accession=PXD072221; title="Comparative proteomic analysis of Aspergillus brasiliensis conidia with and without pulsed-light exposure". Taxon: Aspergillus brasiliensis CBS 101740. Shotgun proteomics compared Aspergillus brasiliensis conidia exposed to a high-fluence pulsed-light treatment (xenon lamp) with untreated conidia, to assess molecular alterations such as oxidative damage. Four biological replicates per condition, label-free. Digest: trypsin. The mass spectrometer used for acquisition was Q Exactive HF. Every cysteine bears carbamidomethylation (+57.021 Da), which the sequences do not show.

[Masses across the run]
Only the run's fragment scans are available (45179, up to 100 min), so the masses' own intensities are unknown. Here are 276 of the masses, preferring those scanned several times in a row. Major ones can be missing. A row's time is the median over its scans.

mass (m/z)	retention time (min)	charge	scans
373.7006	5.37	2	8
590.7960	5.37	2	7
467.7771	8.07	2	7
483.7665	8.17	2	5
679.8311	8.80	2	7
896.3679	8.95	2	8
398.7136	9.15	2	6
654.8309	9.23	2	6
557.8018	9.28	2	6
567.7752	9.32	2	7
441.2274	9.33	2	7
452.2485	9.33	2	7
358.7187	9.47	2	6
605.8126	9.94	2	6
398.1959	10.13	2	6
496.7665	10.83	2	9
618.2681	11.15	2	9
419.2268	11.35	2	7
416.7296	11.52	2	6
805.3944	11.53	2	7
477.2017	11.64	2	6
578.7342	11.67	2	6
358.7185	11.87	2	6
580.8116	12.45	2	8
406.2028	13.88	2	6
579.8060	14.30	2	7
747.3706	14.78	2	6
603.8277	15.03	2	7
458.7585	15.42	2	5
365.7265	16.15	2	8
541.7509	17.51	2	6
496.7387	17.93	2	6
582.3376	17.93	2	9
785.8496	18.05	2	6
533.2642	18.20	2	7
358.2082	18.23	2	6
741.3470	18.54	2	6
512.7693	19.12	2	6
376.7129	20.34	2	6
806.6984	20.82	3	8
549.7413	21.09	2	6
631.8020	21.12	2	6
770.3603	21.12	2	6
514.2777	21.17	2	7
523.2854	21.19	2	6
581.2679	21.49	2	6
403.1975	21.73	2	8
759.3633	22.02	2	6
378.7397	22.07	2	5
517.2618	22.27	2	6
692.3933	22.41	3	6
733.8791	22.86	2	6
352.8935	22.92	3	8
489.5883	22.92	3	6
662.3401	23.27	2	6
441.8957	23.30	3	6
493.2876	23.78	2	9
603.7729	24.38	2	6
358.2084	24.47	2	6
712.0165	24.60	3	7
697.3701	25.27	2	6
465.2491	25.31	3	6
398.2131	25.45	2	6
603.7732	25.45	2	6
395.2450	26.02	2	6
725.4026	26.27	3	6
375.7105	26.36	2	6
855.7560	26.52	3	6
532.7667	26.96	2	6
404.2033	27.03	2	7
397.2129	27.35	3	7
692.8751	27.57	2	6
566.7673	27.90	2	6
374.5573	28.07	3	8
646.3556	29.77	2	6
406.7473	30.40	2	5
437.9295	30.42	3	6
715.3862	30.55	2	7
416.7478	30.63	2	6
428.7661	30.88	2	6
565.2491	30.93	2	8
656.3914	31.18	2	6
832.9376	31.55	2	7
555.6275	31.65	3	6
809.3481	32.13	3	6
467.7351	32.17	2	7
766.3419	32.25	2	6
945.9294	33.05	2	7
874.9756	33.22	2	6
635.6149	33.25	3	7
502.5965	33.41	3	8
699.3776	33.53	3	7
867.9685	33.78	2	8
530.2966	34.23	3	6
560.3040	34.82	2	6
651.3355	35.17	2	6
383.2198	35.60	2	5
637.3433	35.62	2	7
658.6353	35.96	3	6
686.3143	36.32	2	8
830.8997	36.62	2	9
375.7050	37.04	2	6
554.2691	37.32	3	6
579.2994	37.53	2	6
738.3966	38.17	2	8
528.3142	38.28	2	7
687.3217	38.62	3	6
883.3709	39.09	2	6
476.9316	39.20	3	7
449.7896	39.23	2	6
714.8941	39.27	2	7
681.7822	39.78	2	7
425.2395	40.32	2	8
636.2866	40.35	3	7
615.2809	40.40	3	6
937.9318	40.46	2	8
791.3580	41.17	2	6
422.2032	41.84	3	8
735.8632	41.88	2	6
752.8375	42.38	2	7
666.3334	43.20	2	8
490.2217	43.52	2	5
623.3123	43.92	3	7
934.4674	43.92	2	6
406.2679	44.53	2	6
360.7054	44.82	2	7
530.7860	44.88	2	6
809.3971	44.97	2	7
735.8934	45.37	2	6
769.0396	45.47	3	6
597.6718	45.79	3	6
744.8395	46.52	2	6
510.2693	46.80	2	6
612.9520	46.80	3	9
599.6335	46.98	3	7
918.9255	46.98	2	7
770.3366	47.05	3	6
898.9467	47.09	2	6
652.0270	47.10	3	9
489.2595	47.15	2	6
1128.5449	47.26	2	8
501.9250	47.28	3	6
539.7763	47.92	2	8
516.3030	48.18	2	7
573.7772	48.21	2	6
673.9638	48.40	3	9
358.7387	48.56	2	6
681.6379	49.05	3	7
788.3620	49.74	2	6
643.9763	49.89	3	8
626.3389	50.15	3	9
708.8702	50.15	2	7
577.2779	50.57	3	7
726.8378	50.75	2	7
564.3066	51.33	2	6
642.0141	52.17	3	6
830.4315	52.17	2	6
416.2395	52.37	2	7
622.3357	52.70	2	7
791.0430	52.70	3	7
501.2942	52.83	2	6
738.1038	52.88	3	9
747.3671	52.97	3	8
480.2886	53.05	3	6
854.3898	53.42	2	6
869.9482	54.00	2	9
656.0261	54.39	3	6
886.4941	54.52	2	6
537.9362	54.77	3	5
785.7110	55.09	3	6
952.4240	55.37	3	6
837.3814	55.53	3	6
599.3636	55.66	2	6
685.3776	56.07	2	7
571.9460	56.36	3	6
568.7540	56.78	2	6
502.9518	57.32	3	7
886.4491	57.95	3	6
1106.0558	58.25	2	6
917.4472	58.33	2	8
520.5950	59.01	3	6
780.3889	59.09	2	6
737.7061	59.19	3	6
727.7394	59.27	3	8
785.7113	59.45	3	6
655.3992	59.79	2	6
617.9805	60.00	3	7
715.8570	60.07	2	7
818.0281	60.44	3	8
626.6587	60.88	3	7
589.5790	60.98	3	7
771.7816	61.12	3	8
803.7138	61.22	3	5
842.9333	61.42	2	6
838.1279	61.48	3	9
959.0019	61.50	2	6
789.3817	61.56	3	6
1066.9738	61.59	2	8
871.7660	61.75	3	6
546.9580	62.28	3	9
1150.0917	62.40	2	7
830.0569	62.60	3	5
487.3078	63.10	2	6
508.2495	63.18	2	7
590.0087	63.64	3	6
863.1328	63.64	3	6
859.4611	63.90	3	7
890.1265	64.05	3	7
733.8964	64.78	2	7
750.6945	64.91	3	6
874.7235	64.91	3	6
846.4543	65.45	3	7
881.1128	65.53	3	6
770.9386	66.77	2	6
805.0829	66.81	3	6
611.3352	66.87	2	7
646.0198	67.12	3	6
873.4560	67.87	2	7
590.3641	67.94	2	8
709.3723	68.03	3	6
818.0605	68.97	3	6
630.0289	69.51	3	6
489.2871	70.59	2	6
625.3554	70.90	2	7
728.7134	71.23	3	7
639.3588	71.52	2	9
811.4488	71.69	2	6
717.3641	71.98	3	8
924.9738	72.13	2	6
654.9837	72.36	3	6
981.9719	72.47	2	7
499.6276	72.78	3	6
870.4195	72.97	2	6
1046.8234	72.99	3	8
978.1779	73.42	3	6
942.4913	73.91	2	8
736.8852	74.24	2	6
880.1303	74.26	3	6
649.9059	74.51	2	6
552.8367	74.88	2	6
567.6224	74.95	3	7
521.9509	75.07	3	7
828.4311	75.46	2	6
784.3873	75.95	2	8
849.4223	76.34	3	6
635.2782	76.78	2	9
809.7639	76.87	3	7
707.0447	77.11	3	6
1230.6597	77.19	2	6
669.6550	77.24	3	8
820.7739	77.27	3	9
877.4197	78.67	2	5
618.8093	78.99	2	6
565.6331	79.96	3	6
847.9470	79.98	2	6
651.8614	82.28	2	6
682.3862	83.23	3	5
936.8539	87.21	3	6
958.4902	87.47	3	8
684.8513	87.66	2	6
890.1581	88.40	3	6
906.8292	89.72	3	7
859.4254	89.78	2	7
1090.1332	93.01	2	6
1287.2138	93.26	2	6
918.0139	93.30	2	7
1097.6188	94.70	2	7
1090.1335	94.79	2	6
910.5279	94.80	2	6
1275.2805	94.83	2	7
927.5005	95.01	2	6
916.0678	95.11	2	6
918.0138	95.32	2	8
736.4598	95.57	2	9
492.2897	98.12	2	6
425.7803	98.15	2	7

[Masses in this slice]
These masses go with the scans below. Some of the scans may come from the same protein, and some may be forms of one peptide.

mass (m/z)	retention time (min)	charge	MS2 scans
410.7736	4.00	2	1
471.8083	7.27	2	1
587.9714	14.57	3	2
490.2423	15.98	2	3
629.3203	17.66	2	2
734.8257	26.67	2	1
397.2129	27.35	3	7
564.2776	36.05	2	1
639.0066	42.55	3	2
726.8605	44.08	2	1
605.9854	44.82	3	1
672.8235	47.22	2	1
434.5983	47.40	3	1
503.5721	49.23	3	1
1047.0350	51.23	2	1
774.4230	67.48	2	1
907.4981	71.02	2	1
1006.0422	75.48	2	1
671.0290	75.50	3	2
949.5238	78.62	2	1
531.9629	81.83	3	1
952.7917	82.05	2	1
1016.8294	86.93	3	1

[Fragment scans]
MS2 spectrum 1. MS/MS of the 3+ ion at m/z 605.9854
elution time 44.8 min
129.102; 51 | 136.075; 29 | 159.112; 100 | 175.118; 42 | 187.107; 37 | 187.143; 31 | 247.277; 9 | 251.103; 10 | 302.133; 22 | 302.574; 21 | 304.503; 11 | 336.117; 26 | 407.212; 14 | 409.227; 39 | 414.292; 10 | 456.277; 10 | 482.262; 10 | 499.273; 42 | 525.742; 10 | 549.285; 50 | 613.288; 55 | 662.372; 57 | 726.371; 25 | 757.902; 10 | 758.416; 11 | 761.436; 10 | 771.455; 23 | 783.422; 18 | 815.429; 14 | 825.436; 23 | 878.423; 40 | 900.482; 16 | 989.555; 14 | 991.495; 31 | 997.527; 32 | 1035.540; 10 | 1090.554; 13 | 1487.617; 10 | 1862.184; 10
Putative peptide: SVDYGIKDIVIGM(ox)PHR
P(correct): 0.99
Protein: 2-oxoglutarate dehydrogenase, mitochondrial (ASPBRDRAFT_43970, A0A1L9UH99)
Peak assignments: 175.118 [y1] | 409.227 [y3] | 613.288 [y5] | 726.371 [y6] | 825.436 [y7] | 757.902 [y13 2+] | 815.429 [y14 2+] | 187.107 [b2] | 302.133 [b3] | 878.423 [b8] | 991.495 [b9] | 549.285 [y5-CH4SO] | 662.372 [y6-CH4SO] | 761.436 [y7-CH4SO] | 989.555 [y9-CH4SO] | 1035.540 [y9-H2O] | 783.422 [y14-CH4SO 2+] | 159.112 [a2] | 336.117 [int(DYG)] | 456.277 [int(KDIV)] | 136.075 [imm Y]

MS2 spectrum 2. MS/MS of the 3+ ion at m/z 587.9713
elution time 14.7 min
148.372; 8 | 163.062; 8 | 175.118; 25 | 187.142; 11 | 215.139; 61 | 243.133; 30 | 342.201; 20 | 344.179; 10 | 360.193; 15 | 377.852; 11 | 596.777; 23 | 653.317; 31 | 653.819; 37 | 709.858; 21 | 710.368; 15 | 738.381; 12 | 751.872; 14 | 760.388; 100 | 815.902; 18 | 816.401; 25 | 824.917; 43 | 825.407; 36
Putative peptide: IETLLNETEHHNRR
P(correct): 0.99
Protein: 2-oxoglutarate dehydrogenase, mitochondrial (ASPBRDRAFT_43970, A0A1L9UH99)
Peak assignments: 175.118 [y1] | 360.193 [y5 2+] | 596.777 [y9 2+] | 653.317 [y10 2+] | 709.858 [y11 2+] | 760.388 [y12 2+] | 824.917 [y13 2+] | 243.133 [b2] | 344.179 [b3] | 751.872 [y12-NH3 2+] | 815.902 [y13-H2O 2+] | 816.401 [y13-NH3 2+] | 215.139 [a2] | 653.819 [y10 2+ 13C]

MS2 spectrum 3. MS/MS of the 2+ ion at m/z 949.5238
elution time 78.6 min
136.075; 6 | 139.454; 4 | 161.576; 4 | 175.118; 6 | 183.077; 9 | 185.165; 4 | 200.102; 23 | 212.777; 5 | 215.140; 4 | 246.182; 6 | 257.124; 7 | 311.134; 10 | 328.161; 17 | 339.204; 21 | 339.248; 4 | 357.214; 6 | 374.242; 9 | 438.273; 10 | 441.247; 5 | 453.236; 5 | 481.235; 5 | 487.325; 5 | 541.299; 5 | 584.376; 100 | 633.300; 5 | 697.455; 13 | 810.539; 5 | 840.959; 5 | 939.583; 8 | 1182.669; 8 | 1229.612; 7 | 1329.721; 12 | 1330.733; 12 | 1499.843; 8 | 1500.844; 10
Putative peptide: AQQAGLFNEEIIPLQVK
P(correct): 0.99
Protein: acetyl-CoA C-acyltransferase (ASPBRDRAFT_153816, A0A1L9UH23)
Peak assignments: 246.182 [y2] | 374.242 [y3] | 487.325 [y4] | 584.376 [y5] | 697.455 [y6] | 810.539 [y7] | 939.583 [y8] | 1182.669 [y10] | 1329.721 [y11] | 1499.843 [y13] | 200.102 [b2] | 328.161 [b3] | 357.214 [y3-NH3] | 840.959 [y15-H2O 2+] | 183.077 [b2-NH3] | 311.134 [b3-NH3] | 257.124 [int(QQ)] | 339.204 [int(PLQ)] | 438.273 [int(PLQV)] | 1330.733 [y11 13C] | 1500.844 [y13 13C]

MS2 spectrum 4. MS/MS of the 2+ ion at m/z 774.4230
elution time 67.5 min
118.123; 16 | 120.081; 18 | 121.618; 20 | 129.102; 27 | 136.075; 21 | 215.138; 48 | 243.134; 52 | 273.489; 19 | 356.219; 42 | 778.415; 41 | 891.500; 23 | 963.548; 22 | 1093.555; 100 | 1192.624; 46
Putative peptide: EILVSDIALQYQR
P(correct): 0.90
Protein: AB hydrolase-1 domain-containing protein (ASPBRDRAFT_170790, A0A1L9UY89)
Peak assignments: 778.415 [y6] | 891.500 [y7] | 1093.555 [y9] | 1192.624 [y10] | 243.134 [b2] | 356.219 [b3] | 215.138 [a2] | 136.075 [imm Y]

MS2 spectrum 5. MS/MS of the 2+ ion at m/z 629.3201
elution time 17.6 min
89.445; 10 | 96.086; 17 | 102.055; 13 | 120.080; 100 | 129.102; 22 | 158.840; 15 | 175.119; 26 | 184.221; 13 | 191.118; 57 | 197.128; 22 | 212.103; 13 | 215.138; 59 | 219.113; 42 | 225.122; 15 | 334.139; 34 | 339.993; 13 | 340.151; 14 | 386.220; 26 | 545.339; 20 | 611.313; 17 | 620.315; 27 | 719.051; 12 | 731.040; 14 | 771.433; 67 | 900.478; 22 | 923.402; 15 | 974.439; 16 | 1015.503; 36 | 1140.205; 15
Putative peptide: EIDEPEKIER
P(correct): 0.98
Protein: 2-oxoglutarate dehydrogenase, mitochondrial (ASPBRDRAFT_43970, A0A1L9UH99)
Peak assignments: 175.119 [y1] | 545.339 [y4] | 771.433 [y6] | 386.220 [y6 2+] | 900.478 [y7] | 1015.503 [y8] | 225.122 [b2-H2O] | 340.151 [b3-H2O] | 102.055 [a1] | 215.138 [a2] | 620.315 [precursor-H2O 2+]

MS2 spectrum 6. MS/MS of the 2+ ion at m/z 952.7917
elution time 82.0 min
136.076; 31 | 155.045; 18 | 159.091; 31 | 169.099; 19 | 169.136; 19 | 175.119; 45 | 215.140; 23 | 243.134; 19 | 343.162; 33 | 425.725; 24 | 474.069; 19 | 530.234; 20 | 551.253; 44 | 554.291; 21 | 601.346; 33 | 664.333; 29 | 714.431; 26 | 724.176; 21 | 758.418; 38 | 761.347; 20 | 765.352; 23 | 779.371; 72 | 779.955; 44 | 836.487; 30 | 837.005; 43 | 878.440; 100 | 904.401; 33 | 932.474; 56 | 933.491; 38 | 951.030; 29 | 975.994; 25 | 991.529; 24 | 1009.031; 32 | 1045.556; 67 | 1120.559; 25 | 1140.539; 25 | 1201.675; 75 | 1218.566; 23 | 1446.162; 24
Putative peptide: unidentified

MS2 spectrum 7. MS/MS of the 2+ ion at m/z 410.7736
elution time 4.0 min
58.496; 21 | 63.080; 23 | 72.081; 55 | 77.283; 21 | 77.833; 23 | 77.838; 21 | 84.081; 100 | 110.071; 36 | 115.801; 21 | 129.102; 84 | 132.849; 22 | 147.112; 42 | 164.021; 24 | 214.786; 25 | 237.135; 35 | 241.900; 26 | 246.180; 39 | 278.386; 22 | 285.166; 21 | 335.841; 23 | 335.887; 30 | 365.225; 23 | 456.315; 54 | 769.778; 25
Putative peptide: KHVPIVK
P(correct): 0.30
Protein: Ribosomal protein L32e (ASPBRDRAFT_162626, A0A1L9U5G0), if the peptide is right
Peak assignments: 147.112 [y1] | 246.180 [y2] | 456.315 [y4] | 365.225 [b3] | 129.102 [y1-H2O] | 72.081 [imm V] | 84.081 [imm K-NH3] | 110.071 [imm H]

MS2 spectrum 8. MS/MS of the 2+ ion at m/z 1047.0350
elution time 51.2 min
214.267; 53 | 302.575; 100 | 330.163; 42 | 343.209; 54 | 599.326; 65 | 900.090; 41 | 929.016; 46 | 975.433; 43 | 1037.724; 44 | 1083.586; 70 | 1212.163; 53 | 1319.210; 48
Putative peptide: ITDVYM(ox)GNVLQGSVGQAPAR isolated at M+1
P(correct): 0.60
Protein: acetyl-CoA C-acetyltransferase (ASPBRDRAFT_33550, A0A1L9U9E8), if the peptide is right
Peak assignments: 343.209 [y3] | 599.326 [y6] | 1083.586 [y11] | 330.163 [b3]

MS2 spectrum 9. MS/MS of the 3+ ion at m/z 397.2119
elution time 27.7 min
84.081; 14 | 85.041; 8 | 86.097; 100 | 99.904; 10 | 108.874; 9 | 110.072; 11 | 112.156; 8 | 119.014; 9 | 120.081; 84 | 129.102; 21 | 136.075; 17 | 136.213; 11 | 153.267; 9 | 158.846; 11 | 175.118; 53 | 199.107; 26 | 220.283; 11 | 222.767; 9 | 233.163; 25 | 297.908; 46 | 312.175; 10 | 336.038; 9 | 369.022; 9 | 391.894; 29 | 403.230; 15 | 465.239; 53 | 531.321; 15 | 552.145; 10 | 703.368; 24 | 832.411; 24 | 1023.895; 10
Putative peptide: IFPEGDKLDR
P(correct): 0.99
Protein: 2-oxoglutarate dehydrogenase, mitochondrial (ASPBRDRAFT_43970, A0A1L9UH99)
Peak assignments: 175.118 [y1] | 403.230 [y3] | 531.321 [y4] | 703.368 [y6] | 832.411 [y7] | 465.239 [y8 2+] | 233.163 [a2] | 84.081 [imm K-NH3] | 86.097 [imm L/I] | 120.081 [imm F]

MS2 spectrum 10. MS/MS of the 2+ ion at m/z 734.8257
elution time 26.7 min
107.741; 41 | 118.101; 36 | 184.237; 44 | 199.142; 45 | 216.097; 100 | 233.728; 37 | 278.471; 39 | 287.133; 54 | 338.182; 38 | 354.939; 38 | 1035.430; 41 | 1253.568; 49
Putative peptide: SQAFEEDDEVTAK
P(correct): 0.90
Protein: Rad21/Rec8-like protein N-terminal domain-containing protein (ASPBRDRAFT_26033, A0A1L9UV21)
Peak assignments: 1035.430 [y9] | 1253.568 [y11] | 216.097 [b2] | 287.133 [b3]

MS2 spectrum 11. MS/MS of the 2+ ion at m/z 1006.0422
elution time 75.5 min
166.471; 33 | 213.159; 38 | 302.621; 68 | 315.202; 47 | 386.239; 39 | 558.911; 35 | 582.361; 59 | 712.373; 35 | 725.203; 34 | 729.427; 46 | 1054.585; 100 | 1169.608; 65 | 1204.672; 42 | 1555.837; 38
Putative peptide: IVSTADAAIDPIDFPVAPAK
P(correct): 0.90
Protein: acetyl-CoA C-acetyltransferase (ASPBRDRAFT_33550, A0A1L9U9E8)
Peak assignments: 315.202 [y3] | 386.239 [y4] | 582.361 [y6] | 729.427 [y7] | 1054.585 [y10] | 1169.608 [y11] | 213.159 [b2]

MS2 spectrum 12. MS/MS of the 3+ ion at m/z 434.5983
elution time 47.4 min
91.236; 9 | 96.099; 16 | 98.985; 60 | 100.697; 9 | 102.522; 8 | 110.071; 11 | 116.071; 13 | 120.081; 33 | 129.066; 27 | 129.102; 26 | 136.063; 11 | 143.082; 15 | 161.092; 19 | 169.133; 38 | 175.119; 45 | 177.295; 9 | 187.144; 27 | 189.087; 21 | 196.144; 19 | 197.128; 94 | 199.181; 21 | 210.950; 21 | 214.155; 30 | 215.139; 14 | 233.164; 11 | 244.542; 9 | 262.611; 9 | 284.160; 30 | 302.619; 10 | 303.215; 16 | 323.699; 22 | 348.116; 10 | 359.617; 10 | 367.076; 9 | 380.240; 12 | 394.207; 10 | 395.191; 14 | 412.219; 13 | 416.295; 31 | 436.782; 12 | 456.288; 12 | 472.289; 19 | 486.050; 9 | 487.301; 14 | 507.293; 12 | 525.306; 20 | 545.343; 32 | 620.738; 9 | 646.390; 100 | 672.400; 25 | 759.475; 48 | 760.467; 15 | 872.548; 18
Putative peptide: QISTLLTELKR
P(correct): 0.99
Protein: acetyl-CoA C-acyltransferase (ASPBRDRAFT_153816, A0A1L9UH23)
Peak assignments: 175.119 [y1] | 303.215 [y2] | 416.295 [y3] | 545.343 [y4] | 646.390 [y5] | 323.699 [y5 2+] | 759.475 [y6] | 380.240 [y6 2+] | 872.548 [y7] | 436.782 [y7 2+] | 487.301 [y8 2+] | 412.219 [b4-H2O] | 525.306 [b5-H2O] | 214.155 [a2]

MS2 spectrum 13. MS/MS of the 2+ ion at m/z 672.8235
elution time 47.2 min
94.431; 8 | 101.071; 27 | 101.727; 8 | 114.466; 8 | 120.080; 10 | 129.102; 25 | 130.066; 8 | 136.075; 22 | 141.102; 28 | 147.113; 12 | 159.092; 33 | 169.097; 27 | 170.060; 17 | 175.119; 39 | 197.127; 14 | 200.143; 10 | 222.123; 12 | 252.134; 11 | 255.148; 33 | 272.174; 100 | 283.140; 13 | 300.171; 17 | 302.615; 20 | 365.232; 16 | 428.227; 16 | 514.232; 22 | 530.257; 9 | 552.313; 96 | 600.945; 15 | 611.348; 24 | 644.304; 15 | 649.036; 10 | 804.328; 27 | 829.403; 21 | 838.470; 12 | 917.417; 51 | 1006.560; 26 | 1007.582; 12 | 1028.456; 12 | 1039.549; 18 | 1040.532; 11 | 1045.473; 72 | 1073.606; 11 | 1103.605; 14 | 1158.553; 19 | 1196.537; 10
Putative peptide: WLQLCNEEPR
P(correct): 0.99
Protein: 2-oxoglutarate dehydrogenase, mitochondrial (ASPBRDRAFT_43970, A0A1L9UH99)
Peak assignments: 175.119 [y1] | 272.174 [y2] | 530.257 [y4] | 644.304 [y5] | 804.328 [y6] | 917.417 [y7] | 1045.473 [y8] | 1158.553 [y9] | 300.171 [b2] | 428.227 [b3] | 255.148 [y2-NH3] | 1028.456 [y8-NH3] | 514.232 [y8-H2O 2+] | 101.071 [imm Q] | 159.092 [imm W]

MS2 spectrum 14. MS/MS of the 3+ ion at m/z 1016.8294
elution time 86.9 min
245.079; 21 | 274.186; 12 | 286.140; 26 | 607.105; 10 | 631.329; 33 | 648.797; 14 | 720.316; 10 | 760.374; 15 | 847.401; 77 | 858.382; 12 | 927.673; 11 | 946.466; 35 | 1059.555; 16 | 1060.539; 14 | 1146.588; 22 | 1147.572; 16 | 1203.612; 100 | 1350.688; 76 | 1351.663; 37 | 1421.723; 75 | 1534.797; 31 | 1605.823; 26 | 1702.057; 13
Putative peptide: AVDEGQGIDWATAEALAFGSLVSEGYHVR
P(correct): 0.90
Protein: 2-oxoglutarate dehydrogenase, mitochondrial (ASPBRDRAFT_43970, A0A1L9UH99)
Peak assignments: 274.186 [y2] | 631.329 [y5] | 760.374 [y6] | 847.401 [y7] | 946.466 [y8] | 1059.555 [y9] | 1146.588 [y10] | 1203.612 [y11] | 1350.688 [y12] | 1421.723 [y13] | 1534.797 [y14] | 1605.823 [y15] | 286.140 [b3]

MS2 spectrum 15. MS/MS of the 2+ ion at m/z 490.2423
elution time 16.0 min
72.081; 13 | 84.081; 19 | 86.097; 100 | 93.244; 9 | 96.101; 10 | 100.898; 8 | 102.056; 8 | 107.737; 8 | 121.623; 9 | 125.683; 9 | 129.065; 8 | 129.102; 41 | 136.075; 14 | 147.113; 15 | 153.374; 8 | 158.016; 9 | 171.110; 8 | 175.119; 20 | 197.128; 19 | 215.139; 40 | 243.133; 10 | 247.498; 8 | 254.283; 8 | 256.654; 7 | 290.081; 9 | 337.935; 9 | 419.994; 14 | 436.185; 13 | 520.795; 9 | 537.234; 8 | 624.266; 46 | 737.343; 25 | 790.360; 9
Putative peptide: EIISTCEK
P(correct): 0.99
Protein: 2-oxoglutarate dehydrogenase, mitochondrial (ASPBRDRAFT_43970, A0A1L9UH99)
Peak assignments: 147.113 [y1] | 436.185 [y3] | 537.234 [y4] | 624.266 [y5] | 737.343 [y6] | 243.133 [b2] | 129.102 [y1-H2O] | 102.056 [a1] | 215.139 [a2] | 290.081 [int(CE)] | 84.081 [imm K-NH3] | 86.097 [imm L/I]

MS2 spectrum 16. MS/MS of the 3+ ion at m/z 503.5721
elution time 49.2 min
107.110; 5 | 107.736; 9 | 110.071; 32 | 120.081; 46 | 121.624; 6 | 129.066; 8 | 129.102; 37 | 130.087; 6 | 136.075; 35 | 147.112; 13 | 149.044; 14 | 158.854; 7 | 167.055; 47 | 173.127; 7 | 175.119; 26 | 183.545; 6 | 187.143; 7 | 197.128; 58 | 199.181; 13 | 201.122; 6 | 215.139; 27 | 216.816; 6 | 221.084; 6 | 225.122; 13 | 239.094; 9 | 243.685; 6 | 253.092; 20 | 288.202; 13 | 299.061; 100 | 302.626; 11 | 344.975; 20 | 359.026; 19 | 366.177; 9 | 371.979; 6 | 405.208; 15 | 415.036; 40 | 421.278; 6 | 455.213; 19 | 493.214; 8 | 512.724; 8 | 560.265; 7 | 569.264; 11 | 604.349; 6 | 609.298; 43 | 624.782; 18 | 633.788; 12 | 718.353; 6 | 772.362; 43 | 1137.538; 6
Putative peptide: ELELDHYGFTER
P(correct): 0.99
Protein: 2-oxoglutarate dehydrogenase, mitochondrial (ASPBRDRAFT_43970, A0A1L9UH99)
Peak assignments: 175.119 [y1] | 405.208 [y3] | 609.298 [y5] | 772.362 [y6] | 455.213 [y7 2+] | 512.724 [y8 2+] | 1137.538 [y9] | 569.264 [y9 2+] | 633.788 [y10 2+] | 560.265 [y9-H2O 2+] | 624.782 [y10-H2O 2+] | 225.122 [b2-H2O] | 215.139 [a2] | 253.092 [int(DH)] | 366.177 [int(LDH)] | 110.071 [imm H] | 120.081 [imm F] | 136.075 [imm Y]

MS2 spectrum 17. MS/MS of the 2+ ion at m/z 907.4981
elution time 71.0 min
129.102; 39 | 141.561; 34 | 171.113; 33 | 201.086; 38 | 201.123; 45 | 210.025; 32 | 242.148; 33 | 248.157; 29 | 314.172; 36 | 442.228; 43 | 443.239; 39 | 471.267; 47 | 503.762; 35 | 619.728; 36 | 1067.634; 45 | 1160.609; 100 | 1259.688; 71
Putative peptide: EAIAGLVGAEVDKLAETK
P(correct): 0.90
Protein: CipC-like antibiotic response protein (ASPBRDRAFT_195167, A0A1L9ULB4)
Peak assignments: 248.157 [y2] | 1160.609 [y11] | 1259.688 [y12] | 201.086 [b2] | 314.172 [b3] | 442.228 [b5] | 129.102 [y1-H2O] | 171.113 [int(GL)] | 242.148 [int(IAG)]

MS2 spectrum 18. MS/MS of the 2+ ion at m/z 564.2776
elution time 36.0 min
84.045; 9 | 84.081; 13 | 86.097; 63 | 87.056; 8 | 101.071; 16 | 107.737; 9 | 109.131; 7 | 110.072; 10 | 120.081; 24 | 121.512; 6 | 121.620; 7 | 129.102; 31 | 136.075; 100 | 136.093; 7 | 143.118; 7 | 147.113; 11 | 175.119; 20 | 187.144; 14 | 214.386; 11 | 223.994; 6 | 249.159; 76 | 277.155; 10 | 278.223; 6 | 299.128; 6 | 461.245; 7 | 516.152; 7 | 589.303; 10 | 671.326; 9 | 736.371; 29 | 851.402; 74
Putative peptide: YIDFQNATR
P(correct): 0.99
Protein: FAD-binding PCMH-type domain-containing protein (ASPBRDRAFT_46593, A0A1L9U9V7)
Peak assignments: 175.119 [y1] | 461.245 [y4] | 589.303 [y5] | 736.371 [y6] | 851.402 [y7] | 277.155 [b2] | 249.159 [a2] | 84.045 [imm Q-NH3] | 86.097 [imm L/I] | 87.056 [imm N] | 101.071 [imm Q] | 120.081 [imm F] | 136.075 [imm Y]

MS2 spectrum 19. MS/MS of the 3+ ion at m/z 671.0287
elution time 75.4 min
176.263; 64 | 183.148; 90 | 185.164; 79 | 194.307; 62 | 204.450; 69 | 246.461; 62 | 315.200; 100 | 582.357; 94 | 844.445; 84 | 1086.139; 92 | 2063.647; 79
Putative peptide: IVSTADAAIDPIDFPVAPAK
P(correct): 0.60
Protein: acetyl-CoA C-acetyltransferase (ASPBRDRAFT_33550, A0A1L9U9E8), if the peptide is right
Peak assignments: 315.200 [y3] | 582.357 [y6] | 844.445 [y8] | 185.164 [a2]

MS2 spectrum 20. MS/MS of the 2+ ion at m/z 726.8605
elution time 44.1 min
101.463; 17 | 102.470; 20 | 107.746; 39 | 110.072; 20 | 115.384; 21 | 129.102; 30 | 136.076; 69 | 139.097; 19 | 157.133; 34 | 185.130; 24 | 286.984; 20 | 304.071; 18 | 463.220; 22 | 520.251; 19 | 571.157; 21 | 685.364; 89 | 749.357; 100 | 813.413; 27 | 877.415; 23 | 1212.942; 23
Putative peptide: ALYDLQPTATM(ox)GR
P(correct): 0.90
Protein: FAD-binding PCMH-type domain-containing protein (ASPBRDRAFT_46593, A0A1L9U9V7)
Peak assignments: 749.357 [y7] | 877.415 [y8] | 185.130 [b2] | 463.220 [b4] | 685.364 [y7-CH4SO] | 157.133 [a2] | 136.076 [imm Y]

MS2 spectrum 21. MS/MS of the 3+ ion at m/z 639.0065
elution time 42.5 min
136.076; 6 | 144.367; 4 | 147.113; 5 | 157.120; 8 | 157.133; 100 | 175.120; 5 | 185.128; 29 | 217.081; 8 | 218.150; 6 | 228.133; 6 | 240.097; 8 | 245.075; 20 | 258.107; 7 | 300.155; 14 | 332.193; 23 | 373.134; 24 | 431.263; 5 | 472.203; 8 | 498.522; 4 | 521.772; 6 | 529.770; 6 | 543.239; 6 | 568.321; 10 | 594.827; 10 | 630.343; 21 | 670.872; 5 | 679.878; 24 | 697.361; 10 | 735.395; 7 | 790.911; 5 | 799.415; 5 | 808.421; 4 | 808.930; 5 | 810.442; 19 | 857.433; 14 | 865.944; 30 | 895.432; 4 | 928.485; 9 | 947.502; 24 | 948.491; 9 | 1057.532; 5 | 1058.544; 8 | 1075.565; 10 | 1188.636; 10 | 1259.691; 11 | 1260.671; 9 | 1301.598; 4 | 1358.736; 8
Putative peptide: ALDEQVALQHLEHVNAK
P(correct): 0.99
Protein: Adenosylhomocysteinase (ASPBRDRAFT_523937, A0A1L9UR08)
Peak assignments: 147.113 [y1] | 218.150 [y2] | 332.193 [y3] | 431.263 [y4] | 568.321 [y5] | 697.361 [y6] | 810.442 [y7] | 947.502 [y8] | 1075.565 [y9] | 1188.636 [y10] | 594.827 [y10 2+] | 1259.691 [y11] | 630.343 [y11 2+] | 1358.736 [y12] | 679.878 [y12 2+] | 808.421 [y14 2+] | 865.944 [y15 2+] | 185.128 [b2] | 300.155 [b3] | 1058.544 [y9-NH3] | 529.770 [y9-NH3 2+] | 670.872 [y12-H2O 2+] | 735.395 [y13-NH3 2+] | 799.415 [y14-H2O 2+] | 857.433 [y15-NH3 2+] | 157.133 [a2] | 217.081 [int(DE-CO)] | 228.133 [int(QV)] | 240.097 [int(EQ-H2O)] | 245.075 [int(DE)] | 258.107 [int(EQ)] | 373.134 [int(DEQ)] | 472.203 [int(DEQV)]

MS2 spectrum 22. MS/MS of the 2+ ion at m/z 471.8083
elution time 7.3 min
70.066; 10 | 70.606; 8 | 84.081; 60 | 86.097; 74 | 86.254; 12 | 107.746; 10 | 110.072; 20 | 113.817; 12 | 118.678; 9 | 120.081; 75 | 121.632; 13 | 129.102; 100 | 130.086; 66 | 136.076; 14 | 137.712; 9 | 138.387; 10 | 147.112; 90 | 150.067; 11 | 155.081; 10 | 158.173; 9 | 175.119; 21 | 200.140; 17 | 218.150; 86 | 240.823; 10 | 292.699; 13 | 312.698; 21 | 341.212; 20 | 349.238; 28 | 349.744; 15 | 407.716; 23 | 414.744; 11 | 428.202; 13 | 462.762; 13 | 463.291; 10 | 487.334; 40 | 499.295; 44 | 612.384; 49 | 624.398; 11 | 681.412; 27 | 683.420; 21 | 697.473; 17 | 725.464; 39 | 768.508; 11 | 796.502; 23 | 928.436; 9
Putative peptide: KRVDIIAK
P(correct): 0.70
Protein: Ribosomal protein L32e (ASPBRDRAFT_162626, A0A1L9U5G0), if the peptide is right
Peak assignments: 147.112 [y1] | 218.150 [y2] | 499.295 [b4] | 612.384 [b5] | 725.464 [b6] | 796.502 [b7] | 129.102 [y1-H2O] | 130.086 [y1-NH3] | 200.140 [y2-H2O] | 697.473 [a6] | 768.508 [a7] | 463.291 [precursor-NH3 2+] | 84.081 [imm K-NH3] | 86.097 [imm L/I]

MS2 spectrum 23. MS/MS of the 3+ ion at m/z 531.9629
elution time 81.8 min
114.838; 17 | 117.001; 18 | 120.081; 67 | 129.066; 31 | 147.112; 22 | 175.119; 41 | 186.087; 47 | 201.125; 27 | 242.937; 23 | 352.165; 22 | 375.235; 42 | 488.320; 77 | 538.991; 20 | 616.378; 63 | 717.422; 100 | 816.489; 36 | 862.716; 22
Putative peptide: GAGQFFGLVTQLTVR
P(correct): 0.99
Protein: FAD-binding PCMH-type domain-containing protein (ASPBRDRAFT_46593, A0A1L9U9V7)
Peak assignments: 175.119 [y1] | 375.235 [y3] | 488.320 [y4] | 616.378 [y5] | 717.422 [y6] | 816.489 [y7] | 129.066 [b2] | 186.087 [b3] | 201.125 [int(VT)] | 352.165 [int(FFG)] | 120.081 [imm F]

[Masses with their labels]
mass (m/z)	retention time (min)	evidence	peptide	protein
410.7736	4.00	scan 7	KHVPIVK (only a guess)	Ribosomal protein L32e (A0A1L9U5G0), if the peptide is right
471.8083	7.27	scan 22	KRVDIIAK (uncertain)	Ribosomal protein L32e (A0A1L9U5G0), if the peptide is right
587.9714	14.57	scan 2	IETLLNETEHHNRR	2-oxoglutarate dehydrogenase, mitochondrial (A0A1L9UH99)
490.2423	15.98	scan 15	EIISTCEK	2-oxoglutarate dehydrogenase, mitochondrial (A0A1L9UH99)
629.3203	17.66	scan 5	EIDEPEKIER	2-oxoglutarate dehydrogenase, mitochondrial (A0A1L9UH99)
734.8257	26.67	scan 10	SQAFEEDDEVTAK	Rad21/Rec8-like protein N-terminal domain-containing protein (A0A1L9UV21)
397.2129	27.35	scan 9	IFPEGDKLDR	2-oxoglutarate dehydrogenase, mitochondrial (A0A1L9UH99)
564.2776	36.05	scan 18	YIDFQNATR	FAD-binding PCMH-type domain-containing protein (A0A1L9U9V7)
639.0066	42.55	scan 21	ALDEQVALQHLEHVNAK	Adenosylhomocysteinase (A0A1L9UR08)
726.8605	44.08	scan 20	ALYDLQPTATM(ox)GR	FAD-binding PCMH-type domain-containing protein (A0A1L9U9V7)
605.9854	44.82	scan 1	SVDYGIKDIVIGM(ox)PHR	2-oxoglutarate dehydrogenase, mitochondrial (A0A1L9UH99)
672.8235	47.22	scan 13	WLQLCNEEPR	2-oxoglutarate dehydrogenase, mitochondrial (A0A1L9UH99)
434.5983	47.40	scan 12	QISTLLTELKR	acetyl-CoA C-acyltransferase (A0A1L9UH23)
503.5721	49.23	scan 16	ELELDHYGFTER	2-oxoglutarate dehydrogenase, mitochondrial (A0A1L9UH99)
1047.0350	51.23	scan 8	ITDVYM(ox)GNVLQGSVGQAPAR isolated at M+1 (uncertain)	acetyl-CoA C-acetyltransferase (A0A1L9U9E8), if the peptide is right
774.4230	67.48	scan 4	EILVSDIALQYQR	AB hydrolase-1 domain-containing protein (A0A1L9UY89)
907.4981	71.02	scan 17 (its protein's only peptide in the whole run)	EAIAGLVGAEVDKLAETK	CipC-like antibiotic response protein (A0A1L9ULB4) (rests on one peptide)
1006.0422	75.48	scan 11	IVSTADAAIDPIDFPVAPAK	acetyl-CoA C-acetyltransferase (A0A1L9U9E8)
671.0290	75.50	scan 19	IVSTADAAIDPIDFPVAPAK (uncertain)	acetyl-CoA C-acetyltransferase (A0A1L9U9E8), if the peptide is right
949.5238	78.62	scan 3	AQQAGLFNEEIIPLQVK	acetyl-CoA C-acyltransferase (A0A1L9UH23)
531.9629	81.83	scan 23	GAGQFFGLVTQLTVR	FAD-binding PCMH-type domain-containing protein (A0A1L9U9V7)
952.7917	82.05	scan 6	not assigned	-
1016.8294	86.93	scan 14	AVDEGQGIDWATAEALAFGSLVSEGYHVR	2-oxoglutarate dehydrogenase, mitochondrial (A0A1L9UH99)

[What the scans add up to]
- Scans 1, 2, 5, 9, 13, 14, 15 and 16: 8 peptides of 2-oxoglutarate dehydrogenase, mitochondrial (ASPBRDRAFT_43970, A0A1L9UH99). These scans cover residues 192-203, 231-238, 323-338, 670-698, 823-842, 915-924 and 997-1010 of its 1053 residues.
- Scans 3 and 12: 2 peptides of acetyl-CoA C-acyltransferase (ASPBRDRAFT_153816, A0A1L9UH23). These scans cover residues 210-226 and 384-394 of its 419 residues.
- Scans 18, 20 and 23: 3 peptides of FAD-binding PCMH-type domain-containing protein (ASPBRDRAFT_46593, A0A1L9U9V7). These scans cover residues 193-207, 286-298 and 417-425 of its 466 residues.